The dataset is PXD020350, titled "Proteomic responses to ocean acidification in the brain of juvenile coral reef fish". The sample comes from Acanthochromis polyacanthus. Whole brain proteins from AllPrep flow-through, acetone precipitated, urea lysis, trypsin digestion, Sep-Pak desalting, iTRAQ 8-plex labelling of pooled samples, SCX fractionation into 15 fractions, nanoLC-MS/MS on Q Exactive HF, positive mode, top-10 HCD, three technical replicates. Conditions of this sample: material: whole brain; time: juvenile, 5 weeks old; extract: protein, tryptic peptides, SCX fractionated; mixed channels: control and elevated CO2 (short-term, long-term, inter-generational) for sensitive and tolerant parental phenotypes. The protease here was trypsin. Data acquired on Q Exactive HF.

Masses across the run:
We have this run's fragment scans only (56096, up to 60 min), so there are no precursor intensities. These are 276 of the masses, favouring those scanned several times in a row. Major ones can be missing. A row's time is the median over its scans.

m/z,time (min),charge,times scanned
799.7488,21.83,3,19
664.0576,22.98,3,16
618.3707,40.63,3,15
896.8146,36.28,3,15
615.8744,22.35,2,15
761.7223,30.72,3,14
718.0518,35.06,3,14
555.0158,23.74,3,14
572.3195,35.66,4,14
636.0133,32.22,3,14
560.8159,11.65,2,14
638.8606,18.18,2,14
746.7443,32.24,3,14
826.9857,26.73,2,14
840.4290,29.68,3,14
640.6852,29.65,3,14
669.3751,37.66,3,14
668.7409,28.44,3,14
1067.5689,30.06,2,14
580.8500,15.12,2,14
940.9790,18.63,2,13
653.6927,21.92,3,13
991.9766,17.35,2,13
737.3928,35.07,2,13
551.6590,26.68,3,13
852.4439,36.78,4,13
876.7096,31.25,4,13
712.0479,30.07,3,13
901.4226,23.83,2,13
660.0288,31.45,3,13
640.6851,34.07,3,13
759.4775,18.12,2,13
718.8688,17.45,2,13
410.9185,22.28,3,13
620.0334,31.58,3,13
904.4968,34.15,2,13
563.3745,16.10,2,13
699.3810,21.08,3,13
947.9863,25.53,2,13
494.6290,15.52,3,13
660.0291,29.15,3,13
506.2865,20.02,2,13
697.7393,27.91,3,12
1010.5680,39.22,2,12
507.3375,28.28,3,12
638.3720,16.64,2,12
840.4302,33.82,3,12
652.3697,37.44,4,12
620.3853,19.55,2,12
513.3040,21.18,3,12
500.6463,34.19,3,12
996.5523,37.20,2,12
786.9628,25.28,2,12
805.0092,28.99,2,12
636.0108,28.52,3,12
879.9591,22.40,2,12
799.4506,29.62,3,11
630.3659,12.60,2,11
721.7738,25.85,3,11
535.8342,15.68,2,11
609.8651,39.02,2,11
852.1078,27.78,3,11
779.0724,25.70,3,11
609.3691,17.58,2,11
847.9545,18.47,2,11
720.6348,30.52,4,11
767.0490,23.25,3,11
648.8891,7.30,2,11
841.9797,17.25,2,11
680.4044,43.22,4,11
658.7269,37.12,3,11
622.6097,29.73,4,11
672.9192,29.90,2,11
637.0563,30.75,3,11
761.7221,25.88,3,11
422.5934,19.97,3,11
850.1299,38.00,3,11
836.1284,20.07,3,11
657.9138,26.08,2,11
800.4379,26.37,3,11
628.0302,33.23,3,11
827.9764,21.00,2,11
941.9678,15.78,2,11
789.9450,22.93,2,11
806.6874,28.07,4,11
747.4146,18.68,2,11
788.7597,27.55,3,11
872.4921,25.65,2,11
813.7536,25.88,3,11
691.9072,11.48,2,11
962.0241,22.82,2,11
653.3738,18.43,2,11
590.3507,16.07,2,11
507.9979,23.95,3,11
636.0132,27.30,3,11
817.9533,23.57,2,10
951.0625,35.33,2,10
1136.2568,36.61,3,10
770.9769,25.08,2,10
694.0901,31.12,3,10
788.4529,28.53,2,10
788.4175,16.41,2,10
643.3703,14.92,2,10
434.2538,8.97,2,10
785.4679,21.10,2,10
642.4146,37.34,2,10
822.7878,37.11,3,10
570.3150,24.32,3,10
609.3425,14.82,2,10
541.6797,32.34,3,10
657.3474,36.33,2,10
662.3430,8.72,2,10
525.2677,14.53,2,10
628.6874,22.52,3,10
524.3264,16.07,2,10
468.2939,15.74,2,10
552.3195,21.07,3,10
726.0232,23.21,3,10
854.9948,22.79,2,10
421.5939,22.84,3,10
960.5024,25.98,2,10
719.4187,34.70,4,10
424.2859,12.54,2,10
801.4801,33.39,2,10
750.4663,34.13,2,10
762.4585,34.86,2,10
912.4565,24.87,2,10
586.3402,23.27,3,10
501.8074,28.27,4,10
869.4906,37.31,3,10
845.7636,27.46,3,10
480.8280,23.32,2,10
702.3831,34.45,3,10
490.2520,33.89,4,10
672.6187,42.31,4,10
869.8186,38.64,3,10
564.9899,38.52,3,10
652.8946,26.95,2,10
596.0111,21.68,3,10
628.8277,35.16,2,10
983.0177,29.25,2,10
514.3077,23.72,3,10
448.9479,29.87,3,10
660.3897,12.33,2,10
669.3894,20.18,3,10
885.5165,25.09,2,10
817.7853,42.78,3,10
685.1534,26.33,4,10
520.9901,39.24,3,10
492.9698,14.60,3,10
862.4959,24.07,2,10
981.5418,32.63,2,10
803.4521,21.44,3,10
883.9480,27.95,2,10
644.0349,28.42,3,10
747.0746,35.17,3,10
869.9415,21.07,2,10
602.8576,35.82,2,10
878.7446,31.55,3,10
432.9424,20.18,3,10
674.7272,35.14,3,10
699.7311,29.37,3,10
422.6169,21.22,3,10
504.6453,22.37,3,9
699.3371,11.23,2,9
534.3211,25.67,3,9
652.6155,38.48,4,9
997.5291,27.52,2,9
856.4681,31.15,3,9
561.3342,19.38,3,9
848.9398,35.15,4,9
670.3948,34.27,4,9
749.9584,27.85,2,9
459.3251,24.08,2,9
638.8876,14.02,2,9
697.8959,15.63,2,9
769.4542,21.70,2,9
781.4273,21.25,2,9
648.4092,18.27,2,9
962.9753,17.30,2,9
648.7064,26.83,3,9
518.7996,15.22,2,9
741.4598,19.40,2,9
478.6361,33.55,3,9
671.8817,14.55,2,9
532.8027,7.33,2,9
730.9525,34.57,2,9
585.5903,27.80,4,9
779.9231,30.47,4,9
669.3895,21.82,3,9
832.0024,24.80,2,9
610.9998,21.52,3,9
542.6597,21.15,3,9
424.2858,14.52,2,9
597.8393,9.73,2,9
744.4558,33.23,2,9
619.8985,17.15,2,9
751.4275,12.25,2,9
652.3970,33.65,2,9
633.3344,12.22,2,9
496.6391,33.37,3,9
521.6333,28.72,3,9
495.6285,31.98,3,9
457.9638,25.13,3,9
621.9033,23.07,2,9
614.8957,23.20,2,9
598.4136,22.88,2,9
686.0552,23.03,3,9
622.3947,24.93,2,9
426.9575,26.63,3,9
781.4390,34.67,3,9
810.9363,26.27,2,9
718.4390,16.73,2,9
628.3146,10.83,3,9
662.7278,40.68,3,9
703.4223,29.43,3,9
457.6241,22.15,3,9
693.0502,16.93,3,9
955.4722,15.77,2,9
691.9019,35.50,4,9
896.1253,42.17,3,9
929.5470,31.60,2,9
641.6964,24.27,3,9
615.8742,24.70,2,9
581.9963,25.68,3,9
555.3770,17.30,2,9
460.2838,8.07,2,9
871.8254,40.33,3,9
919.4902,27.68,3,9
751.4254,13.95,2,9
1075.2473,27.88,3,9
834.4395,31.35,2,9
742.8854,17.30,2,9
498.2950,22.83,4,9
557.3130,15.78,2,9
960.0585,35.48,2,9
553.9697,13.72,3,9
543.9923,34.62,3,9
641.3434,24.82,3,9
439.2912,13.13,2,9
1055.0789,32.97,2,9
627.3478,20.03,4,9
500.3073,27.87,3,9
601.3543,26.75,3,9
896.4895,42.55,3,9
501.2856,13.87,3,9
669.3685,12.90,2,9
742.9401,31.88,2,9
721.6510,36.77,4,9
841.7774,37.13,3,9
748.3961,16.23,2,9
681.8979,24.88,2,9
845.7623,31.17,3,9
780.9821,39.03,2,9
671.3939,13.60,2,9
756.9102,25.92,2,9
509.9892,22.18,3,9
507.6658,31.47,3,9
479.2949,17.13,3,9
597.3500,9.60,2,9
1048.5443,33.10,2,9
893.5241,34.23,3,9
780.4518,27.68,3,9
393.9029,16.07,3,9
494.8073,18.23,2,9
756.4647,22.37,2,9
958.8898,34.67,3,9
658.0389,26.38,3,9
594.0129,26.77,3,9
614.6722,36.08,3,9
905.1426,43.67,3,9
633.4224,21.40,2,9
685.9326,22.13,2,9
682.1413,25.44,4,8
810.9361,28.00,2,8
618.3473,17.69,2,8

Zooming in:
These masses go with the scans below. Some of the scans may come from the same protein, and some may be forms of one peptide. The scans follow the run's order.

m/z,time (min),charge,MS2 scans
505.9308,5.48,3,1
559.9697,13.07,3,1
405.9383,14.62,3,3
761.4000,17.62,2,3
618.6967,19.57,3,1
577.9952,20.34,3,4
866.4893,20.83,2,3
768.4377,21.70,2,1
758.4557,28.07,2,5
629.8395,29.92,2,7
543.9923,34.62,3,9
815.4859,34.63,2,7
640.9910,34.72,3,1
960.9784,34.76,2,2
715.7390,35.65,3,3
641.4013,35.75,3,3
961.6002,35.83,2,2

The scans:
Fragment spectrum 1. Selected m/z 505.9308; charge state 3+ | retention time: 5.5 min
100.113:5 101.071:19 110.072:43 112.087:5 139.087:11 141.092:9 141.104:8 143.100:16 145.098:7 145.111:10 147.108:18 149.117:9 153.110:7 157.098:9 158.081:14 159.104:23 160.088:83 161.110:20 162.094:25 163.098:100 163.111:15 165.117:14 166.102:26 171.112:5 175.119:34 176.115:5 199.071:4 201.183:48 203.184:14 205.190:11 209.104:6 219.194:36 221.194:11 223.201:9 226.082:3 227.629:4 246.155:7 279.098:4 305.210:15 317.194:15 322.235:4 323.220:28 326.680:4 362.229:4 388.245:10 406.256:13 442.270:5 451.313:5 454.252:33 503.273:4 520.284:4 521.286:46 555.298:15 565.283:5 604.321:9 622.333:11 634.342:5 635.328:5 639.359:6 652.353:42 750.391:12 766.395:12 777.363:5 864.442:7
Best hit: (+304.21)-TDTQNPTHAAR
Reliability: secure, 99%
Competing matches: none in contention
Source protein: RAB5B, member RAS oncogene family (A0A3Q1I0P3)
Identified fragments: y1 = 175.119 | y2 = 246.155 | y3 = 317.194 | y4 = 454.252 | y4^2+ = 227.629 | y5 = 555.298 | y6 = 652.353 | y6^2+ = 326.680 | y7 = 766.395 | b1 = 406.256 | b2 = 521.286 | b3 = 622.333 | b4 = 750.391 | b5 = 864.442 | y6-H2O = 634.342 | y6-NH3 = 635.328 | b2-H2O = 503.273 | b3-H2O = 604.321 | Q immonium = 101.071 | H immonium = 110.072 | R-NH3 immonium = 112.087 | intact tag = 305.210

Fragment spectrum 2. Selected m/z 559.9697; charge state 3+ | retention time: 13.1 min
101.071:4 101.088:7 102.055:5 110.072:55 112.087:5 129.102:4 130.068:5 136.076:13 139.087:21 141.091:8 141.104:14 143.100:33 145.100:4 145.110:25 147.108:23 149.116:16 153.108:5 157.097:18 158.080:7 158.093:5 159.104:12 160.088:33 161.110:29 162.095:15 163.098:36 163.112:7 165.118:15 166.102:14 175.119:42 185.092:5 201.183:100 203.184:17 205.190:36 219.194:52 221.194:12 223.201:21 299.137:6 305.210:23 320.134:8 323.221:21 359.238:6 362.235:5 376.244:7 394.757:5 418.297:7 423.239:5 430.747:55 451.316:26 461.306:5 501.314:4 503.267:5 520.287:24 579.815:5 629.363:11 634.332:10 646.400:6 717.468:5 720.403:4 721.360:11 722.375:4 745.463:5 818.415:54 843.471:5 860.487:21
Best hit: (+304.21)-RGAGVDPSNPTFR
Reliability: secure, 99%
Competing matches: none in contention
Source protein: Calbindin 2a (A0A3Q1FPY5)
Identified fragments: y1 = 175.119 | y3 = 423.239 | y4 = 520.287 | y5 = 634.332 | y6 = 721.360 | y7 = 818.415 | b1 = 461.306 | b4 = 646.400 | b5 = 745.463 | b6 = 860.487 | b6^2+ = 430.747 | b9^2+ = 579.815 | y1-NH3 = 158.093 | y4-NH3 = 503.267 | b2-NH3 = 501.314 | b4-NH3 = 629.363 | b6-NH3 = 843.471 | a5 = 717.468 | int PSN = 299.137 | R-NH3 immonium = 112.087 | intact tag = 305.210

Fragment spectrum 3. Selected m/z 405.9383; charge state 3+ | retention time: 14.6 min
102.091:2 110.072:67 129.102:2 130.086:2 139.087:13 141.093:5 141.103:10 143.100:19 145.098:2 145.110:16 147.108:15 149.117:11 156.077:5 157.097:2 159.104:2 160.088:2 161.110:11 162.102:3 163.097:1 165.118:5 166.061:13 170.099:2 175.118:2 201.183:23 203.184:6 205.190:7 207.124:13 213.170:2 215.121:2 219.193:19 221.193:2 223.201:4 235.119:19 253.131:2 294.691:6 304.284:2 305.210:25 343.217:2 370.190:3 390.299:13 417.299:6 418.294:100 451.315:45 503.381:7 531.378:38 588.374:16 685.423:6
Best hit: not identified

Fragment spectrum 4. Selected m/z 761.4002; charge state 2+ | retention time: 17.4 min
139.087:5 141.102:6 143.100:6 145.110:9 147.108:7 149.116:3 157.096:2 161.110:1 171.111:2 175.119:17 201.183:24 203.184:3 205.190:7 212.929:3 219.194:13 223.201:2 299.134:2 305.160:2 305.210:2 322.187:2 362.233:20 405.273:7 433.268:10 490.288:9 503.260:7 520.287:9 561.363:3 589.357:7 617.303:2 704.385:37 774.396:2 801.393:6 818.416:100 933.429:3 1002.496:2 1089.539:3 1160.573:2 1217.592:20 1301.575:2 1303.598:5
Compared with scan 2, the neutral mass is about 156.10 Da lighter. Shared peaks include scan 2's y1, y4 and y7. Moved by the same mass: scan 2's b4 to 490.288 (b3 here), b5 to 589.357 (b4 here), b6 to 704.385 (b5 here).
Best hit: (+304.21)-GAGVDPSNPTFR
Reliability: secure, 99%
Competing matches: none in contention
Source protein: Calbindin 2a (A0A3Q1FPY5)
Identified fragments: y1 = 175.119 | y2 = 322.187 | y4 = 520.287 | y7 = 818.416 | y8 = 933.429 | y10 = 1089.539 | y11 = 1160.573 | b1 = 362.233 | b2 = 433.268 | b3 = 490.288 | b4 = 589.357 | b5 = 704.385 | b8 = 1002.496 | y2-NH3 = 305.160 | y4-NH3 = 503.260 | y5-NH3 = 617.303 | y7-NH3 = 801.393 | a2 = 405.273 | a4 = 561.363 | int GV = 157.096 | int PSN = 299.134 | intact tag = 305.210

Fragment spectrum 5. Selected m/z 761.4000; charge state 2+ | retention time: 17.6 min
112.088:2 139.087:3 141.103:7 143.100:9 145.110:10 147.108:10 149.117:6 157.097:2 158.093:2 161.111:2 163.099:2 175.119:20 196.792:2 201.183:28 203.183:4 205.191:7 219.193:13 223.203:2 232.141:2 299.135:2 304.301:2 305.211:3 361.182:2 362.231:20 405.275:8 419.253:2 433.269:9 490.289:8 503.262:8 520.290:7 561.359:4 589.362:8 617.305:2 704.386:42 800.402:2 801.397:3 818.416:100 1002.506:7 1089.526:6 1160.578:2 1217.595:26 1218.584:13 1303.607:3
Same precursor as scan 4 and at about the same time. The peaks in common include that scan's b4, b5, b8, y1, y4, y7, y10 and y11.
Best hit: (+304.21)-GAGVDPSNPTFR
Reliability: secure, 99%
Competing matches: none in contention
Source protein: Calbindin 2a (A0A3Q1FPY5)
Identified fragments: y1 = 175.119 | y4 = 520.290 | y6^2+ = 361.182 | y7 = 818.416 | y10 = 1089.526 | y11 = 1160.578 | b1 = 362.231 | b2 = 433.269 | b3 = 490.289 | b4 = 589.362 | b5 = 704.386 | b8 = 1002.506 | y1-NH3 = 158.093 | y4-NH3 = 503.262 | y5-NH3 = 617.305 | y7-H2O = 800.402 | y7-NH3 = 801.397 | a2 = 405.275 | int GV = 157.097 | int PSN = 299.135 | R-NH3 immonium = 112.088 | intact tag = 305.211

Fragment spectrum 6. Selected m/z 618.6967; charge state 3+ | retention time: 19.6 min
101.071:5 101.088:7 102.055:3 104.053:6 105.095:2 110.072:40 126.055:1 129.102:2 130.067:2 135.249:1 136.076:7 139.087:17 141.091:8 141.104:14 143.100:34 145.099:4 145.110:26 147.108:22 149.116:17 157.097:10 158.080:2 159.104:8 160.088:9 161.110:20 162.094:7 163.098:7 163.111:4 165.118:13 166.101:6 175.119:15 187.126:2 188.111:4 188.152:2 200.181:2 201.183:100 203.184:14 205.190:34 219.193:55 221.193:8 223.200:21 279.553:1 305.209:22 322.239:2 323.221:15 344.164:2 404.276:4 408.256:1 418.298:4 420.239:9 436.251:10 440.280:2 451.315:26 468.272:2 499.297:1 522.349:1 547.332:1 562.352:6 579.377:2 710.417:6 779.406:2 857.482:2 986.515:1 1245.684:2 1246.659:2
Best hit: (+304.21)-MK(+304.21)EFMQK(+304.21)
Reliability: probable, 90%
Competing matches: none in contention
Source protein: Calbindin 2a (A0A3Q1FPY5)
Identified fragments: y1 = 451.315 | y2 = 579.377 | y3 = 710.417 | y4 = 857.482 | y5 = 986.515 | b1 = 436.251 | b3^2+ = 499.297 | y2-NH3 = 562.352 | a1 = 408.256 | Q immonium = 101.071 | E immonium = 102.055 | M immonium = 104.053 | intact tag = 305.209

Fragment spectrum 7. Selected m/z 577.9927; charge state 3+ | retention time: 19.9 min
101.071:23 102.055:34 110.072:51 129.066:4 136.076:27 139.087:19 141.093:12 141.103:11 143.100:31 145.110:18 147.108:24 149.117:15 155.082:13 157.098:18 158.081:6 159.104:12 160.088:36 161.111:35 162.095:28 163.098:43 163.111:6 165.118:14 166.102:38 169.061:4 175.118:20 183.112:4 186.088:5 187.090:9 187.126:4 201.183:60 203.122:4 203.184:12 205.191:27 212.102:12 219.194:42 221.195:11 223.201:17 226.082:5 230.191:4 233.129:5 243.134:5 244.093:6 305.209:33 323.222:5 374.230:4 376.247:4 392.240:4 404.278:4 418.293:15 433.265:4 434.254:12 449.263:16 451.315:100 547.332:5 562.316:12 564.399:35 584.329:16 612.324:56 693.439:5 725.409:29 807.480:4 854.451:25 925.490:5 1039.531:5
Best hit: (+304.21)-SGYIEANELK(+304.21)
Reliability: secure, 99%
Competing matches: none in contention
Source protein: Calbindin 2a (A0A3Q1FPY5)
Identified fragments: y1 = 451.315 | y2 = 564.399 | y3 = 693.439 | y4 = 807.480 | b1 = 392.240 | b2 = 449.263 | b3 = 612.324 | b4 = 725.409 | b5 = 854.451 | b6 = 925.490 | b7 = 1039.531 | a3 = 584.329 | E immonium = 102.055 | Y immonium = 136.076 | intact tag = 305.209

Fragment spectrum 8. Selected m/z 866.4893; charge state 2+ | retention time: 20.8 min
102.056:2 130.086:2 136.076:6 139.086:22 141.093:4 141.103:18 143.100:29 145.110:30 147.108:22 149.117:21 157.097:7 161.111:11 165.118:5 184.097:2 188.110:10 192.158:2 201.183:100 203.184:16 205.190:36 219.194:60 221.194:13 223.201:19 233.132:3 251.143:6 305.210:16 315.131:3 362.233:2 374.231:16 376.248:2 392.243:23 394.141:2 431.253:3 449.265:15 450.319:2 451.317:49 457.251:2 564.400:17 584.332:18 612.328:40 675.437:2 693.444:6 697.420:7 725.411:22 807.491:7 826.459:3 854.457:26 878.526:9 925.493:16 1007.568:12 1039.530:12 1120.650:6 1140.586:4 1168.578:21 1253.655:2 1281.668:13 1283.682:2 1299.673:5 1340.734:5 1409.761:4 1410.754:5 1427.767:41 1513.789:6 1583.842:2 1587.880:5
The same neutral mass as scan 7, in a different charge state. Recurring here: scan 7's b4, b5, b6, b7, y1, y2, y3 and y4.
Best hit: (+304.21)-SGYIEANELK(+304.21)
Reliability: secure, 99%
Competing matches: none in contention
Source protein: Calbindin 2a (A0A3Q1FPY5)
Identified fragments: y1 = 451.317 | y2 = 564.400 | y3 = 693.444 | y4 = 807.491 | y5 = 878.526 | y6 = 1007.568 | y7 = 1120.650 | y9 = 1340.734 | b1 = 392.243 | b2 = 449.265 | b3 = 612.328 | b4 = 725.411 | b5 = 854.457 | b6 = 925.493 | b7 = 1039.530 | b8 = 1168.578 | b9 = 1281.668 | y3-H2O = 675.437 | b2-H2O = 431.253 | a3 = 584.332 | a4 = 697.420 | a5 = 826.459 | a8 = 1140.586 | int EAN = 315.131 | E immonium = 102.056 | Y immonium = 136.076 | intact tag = 305.210

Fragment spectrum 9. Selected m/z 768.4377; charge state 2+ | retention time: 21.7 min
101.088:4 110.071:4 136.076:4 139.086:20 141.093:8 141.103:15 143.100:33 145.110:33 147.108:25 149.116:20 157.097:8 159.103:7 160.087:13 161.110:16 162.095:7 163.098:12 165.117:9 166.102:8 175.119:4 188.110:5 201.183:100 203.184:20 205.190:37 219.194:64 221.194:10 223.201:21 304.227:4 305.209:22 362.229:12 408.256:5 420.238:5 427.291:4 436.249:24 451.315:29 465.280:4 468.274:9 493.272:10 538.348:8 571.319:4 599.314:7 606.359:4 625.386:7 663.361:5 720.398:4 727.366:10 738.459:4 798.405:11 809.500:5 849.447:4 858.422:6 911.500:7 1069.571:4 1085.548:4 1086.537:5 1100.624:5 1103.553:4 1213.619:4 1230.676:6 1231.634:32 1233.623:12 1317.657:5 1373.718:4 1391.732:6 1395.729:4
Best hit: (+304.21)-MYQALSSK(+304.21)
Reliability: secure, 99%
Competing matches: none in contention
Source protein: Angiotensinogen (A0A3Q1EDP3)
Identified fragments: y1 = 451.315 | y2 = 538.348 | y3 = 625.386 | y4 = 738.459 | y5 = 809.500 | y7 = 1100.624 | b1 = 436.249 | b2 = 599.314 | b3 = 727.366 | b4 = 798.405 | b5 = 911.500 | b7 = 1085.548 | a1 = 408.256 | a2 = 571.319 | Y immonium = 136.076 | intact tag = 305.209

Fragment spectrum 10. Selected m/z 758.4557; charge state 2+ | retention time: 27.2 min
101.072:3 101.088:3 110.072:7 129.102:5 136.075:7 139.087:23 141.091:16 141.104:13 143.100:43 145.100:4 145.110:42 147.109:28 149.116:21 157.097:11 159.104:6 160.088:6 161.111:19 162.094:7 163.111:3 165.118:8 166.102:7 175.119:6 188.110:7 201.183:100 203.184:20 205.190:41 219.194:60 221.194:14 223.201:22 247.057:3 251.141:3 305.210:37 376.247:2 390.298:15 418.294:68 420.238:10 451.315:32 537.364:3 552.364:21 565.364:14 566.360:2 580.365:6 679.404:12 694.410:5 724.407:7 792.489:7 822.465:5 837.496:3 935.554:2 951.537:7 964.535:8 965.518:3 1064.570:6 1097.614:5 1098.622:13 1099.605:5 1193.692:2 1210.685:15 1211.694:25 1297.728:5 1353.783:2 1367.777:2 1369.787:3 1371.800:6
Best hit: (+304.21)-IFNLGDTK(+304.21)
Reliability: secure, 99%
Competing matches: none in contention
Source protein: Myelin basic protein (A0A3Q1I1I2)
Identified fragments: y1 = 451.315 | y2 = 552.364 | y4 = 724.407 | y5 = 837.496 | y6 = 951.537 | b1 = 418.294 | b2 = 565.364 | b3 = 679.404 | b4 = 792.489 | b6 = 964.535 | a1 = 390.298 | a2 = 537.364 | intact tag = 305.210

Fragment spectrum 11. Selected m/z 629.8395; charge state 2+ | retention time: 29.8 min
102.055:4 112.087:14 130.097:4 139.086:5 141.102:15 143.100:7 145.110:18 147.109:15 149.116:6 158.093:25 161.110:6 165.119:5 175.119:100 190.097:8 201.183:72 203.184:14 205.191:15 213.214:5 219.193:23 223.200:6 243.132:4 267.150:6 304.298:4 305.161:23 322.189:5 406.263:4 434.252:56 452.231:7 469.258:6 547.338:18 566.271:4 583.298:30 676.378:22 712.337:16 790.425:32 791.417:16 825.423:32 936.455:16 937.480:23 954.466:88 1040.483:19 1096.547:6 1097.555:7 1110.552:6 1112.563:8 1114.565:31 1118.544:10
Best hit: (+304.21)-ELENFFR
Reliability: secure, 99%
Competing matches: none in contention
Source protein: Calbindin 2a (A0A3Q1FPY5)
Identified fragments: y1 = 175.119 | y2 = 322.189 | y3 = 469.258 | y4 = 583.298 | y5 = 712.337 | y6 = 825.423 | b1 = 434.252 | b2 = 547.338 | b3 = 676.378 | b4 = 790.425 | b5 = 937.480 | y1-NH3 = 158.093 | y2-NH3 = 305.161 | y3-NH3 = 452.231 | y4-NH3 = 566.271 | a1 = 406.263 | int LE = 243.132 | E immonium = 102.055 | R-NH3 immonium = 112.087

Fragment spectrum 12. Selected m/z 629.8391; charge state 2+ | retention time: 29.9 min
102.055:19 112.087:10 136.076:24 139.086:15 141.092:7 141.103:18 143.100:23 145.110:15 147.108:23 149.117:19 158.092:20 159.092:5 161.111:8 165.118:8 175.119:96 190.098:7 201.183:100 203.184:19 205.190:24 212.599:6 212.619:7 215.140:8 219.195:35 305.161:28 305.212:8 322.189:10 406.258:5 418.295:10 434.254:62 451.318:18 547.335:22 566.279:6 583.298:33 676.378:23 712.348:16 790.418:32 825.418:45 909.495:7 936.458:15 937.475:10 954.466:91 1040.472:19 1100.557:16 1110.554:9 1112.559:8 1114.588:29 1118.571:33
The same precursor as scan 11 and at about the same time. Recurring here: scan 11's b3, b4, b5, y1, y2, y4, y5 and y6.
Best hit: (+304.21)-ELENFFR
Reliability: secure, 99%
Competing matches: none in contention
Source protein: Calbindin 2a (A0A3Q1FPY5)
Identified fragments: y1 = 175.119 | y2 = 322.189 | y4 = 583.298 | y5 = 712.348 | y6 = 825.418 | b1 = 434.254 | b2 = 547.335 | b3 = 676.378 | b4 = 790.418 | b5 = 937.475 | y1-NH3 = 158.092 | y2-NH3 = 305.161 | y4-NH3 = 566.279 | a1 = 406.258 | a5 = 909.495 | E immonium = 102.055 | R-NH3 immonium = 112.087 | intact tag = 305.212

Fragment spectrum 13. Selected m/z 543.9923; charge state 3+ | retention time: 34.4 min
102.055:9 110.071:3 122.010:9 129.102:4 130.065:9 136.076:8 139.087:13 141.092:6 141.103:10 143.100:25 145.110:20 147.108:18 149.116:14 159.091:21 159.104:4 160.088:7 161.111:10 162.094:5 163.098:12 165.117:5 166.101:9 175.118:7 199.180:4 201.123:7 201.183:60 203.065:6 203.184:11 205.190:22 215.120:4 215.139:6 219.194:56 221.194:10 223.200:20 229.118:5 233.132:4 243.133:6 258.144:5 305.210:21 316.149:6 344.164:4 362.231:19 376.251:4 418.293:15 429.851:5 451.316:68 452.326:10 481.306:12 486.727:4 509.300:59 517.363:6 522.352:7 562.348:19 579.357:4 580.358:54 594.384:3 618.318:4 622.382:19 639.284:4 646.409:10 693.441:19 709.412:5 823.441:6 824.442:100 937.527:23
Best hit: (+304.21)-GFLSDLLEK(+304.21)
Reliability: secure, 99%
Competing matches: none in contention
Source protein: Calbindin 2a (A0A3Q1FPY5)
Identified fragments: y1 = 451.316 | y2 = 580.358 | y3 = 693.441 | b1 = 362.231 | b2 = 509.300 | b3 = 622.382 | b4 = 709.412 | b5 = 824.442 | b6 = 937.527 | y2-H2O = 562.348 | a2 = 481.306 | a3 = 594.384 | int LS = 201.123 | int SD = 203.065 | int LE-CO = 215.139 | int DL = 229.118 | int LE = 243.133 | int LSD = 316.149 | E immonium = 102.055 | intact tag = 305.210

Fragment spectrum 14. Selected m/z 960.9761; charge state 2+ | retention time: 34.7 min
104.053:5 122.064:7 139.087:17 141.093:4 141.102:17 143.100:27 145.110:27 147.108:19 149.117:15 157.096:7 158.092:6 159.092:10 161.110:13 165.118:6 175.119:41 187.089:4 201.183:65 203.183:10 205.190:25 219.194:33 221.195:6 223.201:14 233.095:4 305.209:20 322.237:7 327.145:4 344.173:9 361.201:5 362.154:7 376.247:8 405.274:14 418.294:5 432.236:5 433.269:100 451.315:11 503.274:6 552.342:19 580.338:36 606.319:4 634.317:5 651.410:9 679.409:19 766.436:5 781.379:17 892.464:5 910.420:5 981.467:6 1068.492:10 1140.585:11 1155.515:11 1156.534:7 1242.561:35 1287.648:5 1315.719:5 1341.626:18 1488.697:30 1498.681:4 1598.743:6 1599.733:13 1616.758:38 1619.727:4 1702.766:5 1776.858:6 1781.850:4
Best hit: (+304.21)-QFVSSSAEFMAAWR
Reliability: probable, 90%
Competing matches: none in contention
Source protein: Calbindin 2a (A0A3Q1FPY5)
Identified fragments: y1 = 175.119 | y2 = 361.201 | y3 = 432.236 | y4 = 503.274 | y5 = 634.317 | y6 = 781.379 | y7 = 910.420 | y8 = 981.467 | y9 = 1068.492 | y10 = 1155.515 | y11 = 1242.561 | y12 = 1341.626 | y13 = 1488.697 | b1 = 433.269 | b2 = 580.338 | b3 = 679.409 | b4 = 766.436 | b8 = 1140.585 | b9 = 1287.648 | y1-NH3 = 158.092 | y2-NH3 = 344.173 | a1 = 405.274 | a2 = 552.342 | a3 = 651.410 | M immonium = 104.053 | W immonium = 159.092

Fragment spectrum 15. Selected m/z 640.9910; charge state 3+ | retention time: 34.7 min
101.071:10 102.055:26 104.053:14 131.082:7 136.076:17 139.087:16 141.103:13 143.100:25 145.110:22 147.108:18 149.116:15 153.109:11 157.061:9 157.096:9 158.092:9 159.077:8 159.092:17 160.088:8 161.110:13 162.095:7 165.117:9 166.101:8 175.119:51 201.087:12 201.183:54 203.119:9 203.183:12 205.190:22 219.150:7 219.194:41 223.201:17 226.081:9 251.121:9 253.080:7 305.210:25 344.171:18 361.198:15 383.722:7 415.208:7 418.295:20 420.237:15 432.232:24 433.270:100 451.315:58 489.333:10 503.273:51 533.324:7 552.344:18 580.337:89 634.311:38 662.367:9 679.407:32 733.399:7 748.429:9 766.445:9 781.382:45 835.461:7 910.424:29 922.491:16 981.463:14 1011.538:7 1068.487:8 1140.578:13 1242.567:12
Same neutral mass as scan 14, at another charge and at about the same time. Recurring here: that scan's y3, y4, y5, y6, y7, y8, y9 and y11.
Best hit: (+304.21)-QFVSSSAEFMAAWR
Reliability: secure, 99%
Competing matches: none in contention
Source protein: Calbindin 2a (A0A3Q1FPY5)
Identified fragments: y1 = 175.119 | y2 = 361.198 | y3 = 432.232 | y4 = 503.273 | y5 = 634.311 | y6 = 781.382 | y7 = 910.424 | y8 = 981.463 | y9 = 1068.487 | y11 = 1242.567 | b1 = 433.270 | b2 = 580.337 | b3 = 679.407 | b4 = 766.445 | b7 = 1011.538 | b8 = 1140.578 | y1-NH3 = 158.092 | y2-NH3 = 344.171 | y3-NH3 = 415.208 | b4-H2O = 748.429 | b5-H2O = 835.461 | b6-H2O = 922.491 | a2 = 552.344 | int SA-CO = 131.082 | int SA = 159.077 | int AE = 201.087 | Q immonium = 101.071 | E immonium = 102.055 | M immonium = 104.053 | W immonium = 159.092 | intact tag = 305.210

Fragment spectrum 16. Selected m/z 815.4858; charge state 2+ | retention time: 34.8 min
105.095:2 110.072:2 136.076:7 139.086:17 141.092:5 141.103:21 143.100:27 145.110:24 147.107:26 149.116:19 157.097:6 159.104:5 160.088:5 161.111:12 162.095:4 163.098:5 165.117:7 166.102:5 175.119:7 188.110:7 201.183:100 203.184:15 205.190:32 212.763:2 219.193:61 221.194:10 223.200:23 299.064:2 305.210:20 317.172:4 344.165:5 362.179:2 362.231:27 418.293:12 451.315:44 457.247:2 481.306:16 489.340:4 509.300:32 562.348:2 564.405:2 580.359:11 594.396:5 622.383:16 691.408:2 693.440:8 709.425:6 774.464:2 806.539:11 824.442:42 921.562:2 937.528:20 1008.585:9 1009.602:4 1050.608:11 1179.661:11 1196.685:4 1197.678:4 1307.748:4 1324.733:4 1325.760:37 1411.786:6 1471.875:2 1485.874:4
Same neutral mass as scan 13, in a different charge state and at about the same time. Recurring here: that scan's b2, b3, b4, b5, b6, y1, y2 and y3.
Best hit: (+304.21)-GFLSDLLEK(+304.21)
Reliability: secure, 99%
Competing matches: none in contention
Source protein: Calbindin 2a (A0A3Q1FPY5)
Identified fragments: y1 = 451.315 | y2 = 580.359 | y3 = 693.440 | y4 = 806.539 | y5 = 921.562 | y6 = 1008.585 | b1 = 362.231 | b2 = 509.300 | b3 = 622.383 | b4 = 709.425 | b5 = 824.442 | b6 = 937.528 | b7 = 1050.608 | b8 = 1179.661 | y2-H2O = 562.348 | b4-H2O = 691.408 | a2 = 481.306 | a3 = 594.396 | intact tag = 305.210

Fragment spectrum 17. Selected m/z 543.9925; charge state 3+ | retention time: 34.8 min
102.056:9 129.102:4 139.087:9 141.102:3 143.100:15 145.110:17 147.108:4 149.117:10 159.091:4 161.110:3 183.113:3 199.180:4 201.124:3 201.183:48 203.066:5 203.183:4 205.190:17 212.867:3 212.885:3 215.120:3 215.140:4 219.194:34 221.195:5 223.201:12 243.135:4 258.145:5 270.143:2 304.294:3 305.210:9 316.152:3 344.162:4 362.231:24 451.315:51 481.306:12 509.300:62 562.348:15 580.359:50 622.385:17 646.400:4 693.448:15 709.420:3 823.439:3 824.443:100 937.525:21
Same precursor as scan 13 and at about the same time. The peaks in common include that scan's b2, b3, b4, b5, b6, y1, y2 and y3.
Best hit: (+304.21)-GFLSDLLEK(+304.21)
Reliability: secure, 99%
Competing matches: none in contention
Source protein: Calbindin 2a (A0A3Q1FPY5)
Identified fragments: y1 = 451.315 | y2 = 580.359 | y3 = 693.448 | b1 = 362.231 | b2 = 509.300 | b3 = 622.385 | b4 = 709.420 | b5 = 824.443 | b6 = 937.525 | y2-H2O = 562.348 | a2 = 481.306 | int LS-H2O = 183.113 | int LS = 201.124 | int SD = 203.066 | int LE-CO = 215.140 | int LE = 243.135 | E immonium = 102.056 | intact tag = 305.210

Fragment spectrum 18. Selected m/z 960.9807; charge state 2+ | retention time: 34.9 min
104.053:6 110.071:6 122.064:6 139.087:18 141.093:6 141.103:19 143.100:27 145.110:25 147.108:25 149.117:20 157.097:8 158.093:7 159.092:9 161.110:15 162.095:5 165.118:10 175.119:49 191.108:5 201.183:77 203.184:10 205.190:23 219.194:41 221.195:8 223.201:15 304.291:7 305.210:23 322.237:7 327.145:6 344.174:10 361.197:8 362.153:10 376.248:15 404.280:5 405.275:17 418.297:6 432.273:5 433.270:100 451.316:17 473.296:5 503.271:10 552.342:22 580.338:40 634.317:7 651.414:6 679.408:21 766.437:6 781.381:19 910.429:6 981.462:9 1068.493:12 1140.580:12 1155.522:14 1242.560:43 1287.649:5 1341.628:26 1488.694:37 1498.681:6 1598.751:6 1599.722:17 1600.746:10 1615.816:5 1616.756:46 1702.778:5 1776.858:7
Same neutral mass as scan 15, at another charge and at about the same time. The peaks in common include scan 15's y2, y4, y5, y6, y7, y8, y9 and y11.
Best hit: (+304.21)-QFVSSSAEFMAAWR
Reliability: secure, 99%
Competing matches: none in contention
Source protein: Calbindin 2a (A0A3Q1FPY5)
Identified fragments: y1 = 175.119 | y2 = 361.197 | y4 = 503.271 | y5 = 634.317 | y6 = 781.381 | y7 = 910.429 | y8 = 981.462 | y9 = 1068.493 | y10 = 1155.522 | y11 = 1242.560 | y12 = 1341.628 | y13 = 1488.694 | b1 = 433.270 | b2 = 580.338 | b3 = 679.408 | b4 = 766.437 | b8 = 1140.580 | b9 = 1287.649 | y1-NH3 = 158.093 | y2-NH3 = 344.174 | a1 = 405.275 | a2 = 552.342 | a3 = 651.414 | M immonium = 104.053 | W immonium = 159.092 | intact tag = 305.210

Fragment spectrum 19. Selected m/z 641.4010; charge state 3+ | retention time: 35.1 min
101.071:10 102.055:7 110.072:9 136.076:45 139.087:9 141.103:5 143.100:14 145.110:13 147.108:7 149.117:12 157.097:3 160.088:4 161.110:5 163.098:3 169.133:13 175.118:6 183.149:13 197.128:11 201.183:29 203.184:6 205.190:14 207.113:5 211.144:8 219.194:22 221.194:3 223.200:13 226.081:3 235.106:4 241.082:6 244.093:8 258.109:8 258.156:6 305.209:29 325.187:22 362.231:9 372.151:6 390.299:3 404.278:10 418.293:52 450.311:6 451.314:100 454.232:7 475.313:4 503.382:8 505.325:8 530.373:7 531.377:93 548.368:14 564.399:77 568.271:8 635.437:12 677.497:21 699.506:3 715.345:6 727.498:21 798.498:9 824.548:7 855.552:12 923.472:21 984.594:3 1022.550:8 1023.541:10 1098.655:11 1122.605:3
Best hit: (+304.21)-LLPVQENFLLK(+304.21)
Reliability: secure, 99%
Competing matches: none in contention
Source protein: Calbindin 2a (A0A3Q1FPY5)
Identified fragments: y1 = 451.314 | y2 = 564.399 | y4 = 824.548 | b1 = 418.293 | b2 = 531.377 | b4 = 727.498 | b5 = 855.552 | b6 = 984.594 | a1 = 390.299 | a2 = 503.382 | a4 = 699.506 | int PV-CO = 169.133 | int LP-CO = 183.149 | int PV = 197.128 | int LP = 211.144 | int EN-H2O = 226.081 | int EN = 244.093 | int QE = 258.109 | int PVQ = 325.187 | int QEN = 372.151 | int PVQEN = 568.271 | Q immonium = 101.071 | E immonium = 102.055 | intact tag = 305.209

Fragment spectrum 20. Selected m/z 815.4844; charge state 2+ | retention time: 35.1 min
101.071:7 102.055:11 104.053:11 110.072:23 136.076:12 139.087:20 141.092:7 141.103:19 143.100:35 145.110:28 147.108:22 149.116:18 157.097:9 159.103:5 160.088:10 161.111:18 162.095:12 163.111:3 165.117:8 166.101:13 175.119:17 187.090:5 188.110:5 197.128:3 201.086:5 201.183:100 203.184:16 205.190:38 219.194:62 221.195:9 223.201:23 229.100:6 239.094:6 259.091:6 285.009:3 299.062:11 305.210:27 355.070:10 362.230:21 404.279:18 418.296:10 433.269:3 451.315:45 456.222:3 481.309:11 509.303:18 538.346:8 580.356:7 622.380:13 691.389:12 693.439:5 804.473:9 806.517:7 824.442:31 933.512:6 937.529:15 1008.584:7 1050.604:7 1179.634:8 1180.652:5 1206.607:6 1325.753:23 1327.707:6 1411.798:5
The same neutral mass as scan 13, in a different charge state. Shared peaks include that scan's b1, b2, b3, b5, b6, y1, y2 and y3.
Best hit: (+304.21)-GFLSDLLEK(+304.21)
Reliability: secure, 99%
Competing matches: none in contention
Source protein: Calbindin 2a (A0A3Q1FPY5)
Identified fragments: y1 = 451.315 | y2 = 580.356 | y3 = 693.439 | y4 = 806.517 | y6 = 1008.584 | b1 = 362.230 | b2 = 509.303 | b3 = 622.380 | b5 = 824.442 | b6 = 937.529 | b7 = 1050.604 | b8 = 1179.634 | a2 = 481.309 | E immonium = 102.055 | intact tag = 305.210

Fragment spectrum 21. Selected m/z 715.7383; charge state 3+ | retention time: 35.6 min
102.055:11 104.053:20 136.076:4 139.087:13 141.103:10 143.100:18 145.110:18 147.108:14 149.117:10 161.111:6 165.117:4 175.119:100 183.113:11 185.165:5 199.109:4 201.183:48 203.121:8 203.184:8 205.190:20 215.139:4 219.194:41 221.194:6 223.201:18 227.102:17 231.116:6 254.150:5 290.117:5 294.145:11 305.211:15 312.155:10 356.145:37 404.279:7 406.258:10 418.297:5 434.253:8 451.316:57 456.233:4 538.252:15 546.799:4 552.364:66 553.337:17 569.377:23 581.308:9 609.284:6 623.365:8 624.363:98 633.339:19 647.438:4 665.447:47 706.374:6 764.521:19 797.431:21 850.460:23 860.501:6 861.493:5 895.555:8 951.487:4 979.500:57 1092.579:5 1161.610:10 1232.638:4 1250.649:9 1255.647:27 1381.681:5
Best hit: none found

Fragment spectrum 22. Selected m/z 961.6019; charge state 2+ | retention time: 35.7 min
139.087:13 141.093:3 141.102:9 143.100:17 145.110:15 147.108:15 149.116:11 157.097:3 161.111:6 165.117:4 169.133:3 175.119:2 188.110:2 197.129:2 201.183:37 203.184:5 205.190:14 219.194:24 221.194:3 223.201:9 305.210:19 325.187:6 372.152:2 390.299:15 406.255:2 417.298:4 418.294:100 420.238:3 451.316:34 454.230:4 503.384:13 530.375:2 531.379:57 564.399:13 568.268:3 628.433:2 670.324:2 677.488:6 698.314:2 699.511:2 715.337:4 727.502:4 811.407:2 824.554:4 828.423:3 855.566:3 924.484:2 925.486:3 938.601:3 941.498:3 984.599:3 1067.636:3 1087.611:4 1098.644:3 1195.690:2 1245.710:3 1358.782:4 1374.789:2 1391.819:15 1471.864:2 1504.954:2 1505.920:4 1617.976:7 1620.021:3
The same neutral mass as scan 19, at another charge. Recurring here: that scan's b1, b2, b4, b5, b6, y1, y2 and y4.
Best hit: (+304.21)-LLPVQENFLLK(+304.21)
Reliability: secure, 99%
Competing matches: none in contention
Source protein: Calbindin 2a (A0A3Q1FPY5)
Identified fragments: y1 = 451.316 | y2 = 564.399 | y3 = 677.488 | y4 = 824.554 | y5 = 938.601 | y6 = 1067.636 | y7 = 1195.690 | y9 = 1391.819 | b1 = 418.294 | b2 = 531.379 | b3 = 628.433 | b4 = 727.502 | b5 = 855.566 | b6 = 984.599 | b7 = 1098.644 | b8 = 1245.710 | b9 = 1358.782 | b10 = 1471.864 | y9-NH3 = 1374.789 | a1 = 390.299 | a2 = 503.384 | int PV-CO = 169.133 | int PV = 197.129 | int PVQ = 325.187 | int QEN = 372.152 | int PVQE = 454.230 | int PVQEN = 568.268 | int PVQENF = 715.337 | intact tag = 305.210

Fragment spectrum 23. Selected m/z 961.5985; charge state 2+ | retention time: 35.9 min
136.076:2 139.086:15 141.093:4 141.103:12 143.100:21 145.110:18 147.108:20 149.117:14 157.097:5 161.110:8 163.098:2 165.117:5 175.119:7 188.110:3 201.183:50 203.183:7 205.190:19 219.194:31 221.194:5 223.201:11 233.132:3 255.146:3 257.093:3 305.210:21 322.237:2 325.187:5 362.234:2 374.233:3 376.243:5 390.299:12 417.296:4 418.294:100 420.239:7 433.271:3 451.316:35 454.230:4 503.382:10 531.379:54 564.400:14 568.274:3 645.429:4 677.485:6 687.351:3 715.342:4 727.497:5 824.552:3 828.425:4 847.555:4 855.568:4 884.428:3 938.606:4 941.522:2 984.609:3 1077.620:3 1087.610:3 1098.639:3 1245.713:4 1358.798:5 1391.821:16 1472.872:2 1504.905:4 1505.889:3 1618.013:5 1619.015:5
The same neutral mass as scan 19, in a different charge state. The peaks in common include scan 19's b1, b2, b4, b5, b6, y1, y2 and y4.
Best hit: (+304.21)-LLPVQENFLLK(+304.21)
Reliability: secure, 99%
Competing matches: none in contention
Source protein: Calbindin 2a (A0A3Q1FPY5)
Identified fragments: y1 = 451.316 | y2 = 564.400 | y3 = 677.485 | y4 = 824.552 | y5 = 938.606 | y9 = 1391.821 | y10 = 1504.905 | b1 = 418.294 | b2 = 531.379 | b4 = 727.497 | b5 = 855.568 | b6 = 984.609 | b7 = 1098.639 | b8 = 1245.713 | b9 = 1358.798 | a1 = 390.299 | a2 = 503.382 | int PVQ = 325.187 | int PVQE = 454.230 | int PVQEN = 568.274 | int PVQENF = 715.342 | intact tag = 305.210

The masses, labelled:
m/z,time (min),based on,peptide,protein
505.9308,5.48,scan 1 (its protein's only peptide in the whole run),(+304.21)-TDTQNPTHAAR,"RAB5B, member RAS oncogene family (A0A3Q1I0P3) (rests on one peptide)"
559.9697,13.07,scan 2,(+304.21)-RGAGVDPSNPTFR,Calbindin 2a (A0A3Q1FPY5)
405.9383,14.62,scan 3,unlabelled,-
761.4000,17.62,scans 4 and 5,(+304.21)-GAGVDPSNPTFR,Calbindin 2a (A0A3Q1FPY5)
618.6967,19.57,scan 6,(+304.21)-MK(+304.21)EFMQK(+304.21),Calbindin 2a (A0A3Q1FPY5)
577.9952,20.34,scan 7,(+304.21)-SGYIEANELK(+304.21),Calbindin 2a (A0A3Q1FPY5)
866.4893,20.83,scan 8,(+304.21)-SGYIEANELK(+304.21),Calbindin 2a (A0A3Q1FPY5)
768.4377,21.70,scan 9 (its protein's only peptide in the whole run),(+304.21)-MYQALSSK(+304.21),Angiotensinogen (A0A3Q1EDP3) (rests on one peptide)
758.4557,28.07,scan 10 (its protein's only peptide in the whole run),(+304.21)-IFNLGDTK(+304.21),Myelin basic protein (A0A3Q1I1I2) (rests on one peptide)
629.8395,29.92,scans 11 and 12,(+304.21)-ELENFFR,Calbindin 2a (A0A3Q1FPY5)
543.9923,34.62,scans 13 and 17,(+304.21)-GFLSDLLEK(+304.21),Calbindin 2a (A0A3Q1FPY5)
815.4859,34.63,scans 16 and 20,(+304.21)-GFLSDLLEK(+304.21),Calbindin 2a (A0A3Q1FPY5)
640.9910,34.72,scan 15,(+304.21)-QFVSSSAEFMAAWR,Calbindin 2a (A0A3Q1FPY5)
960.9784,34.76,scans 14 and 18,(+304.21)-QFVSSSAEFMAAWR,Calbindin 2a (A0A3Q1FPY5)
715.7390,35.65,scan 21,unlabelled,-
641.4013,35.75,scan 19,(+304.21)-LLPVQENFLLK(+304.21),Calbindin 2a (A0A3Q1FPY5)
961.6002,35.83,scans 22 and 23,(+304.21)-LLPVQENFLLK(+304.21),Calbindin 2a (A0A3Q1FPY5)

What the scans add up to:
- Scans 2, 4, 5, 6, 7, 8, 11, 12, 13, 14, 15, 16, 17, 18, 19, 20, 22 and 23: 8 peptides of Calbindin 2a (A0A3Q1FPY5). These scans cover residues 41-47, 54-66, 69-75, 105-118, 125-143 and 181-191 of its 242 residues.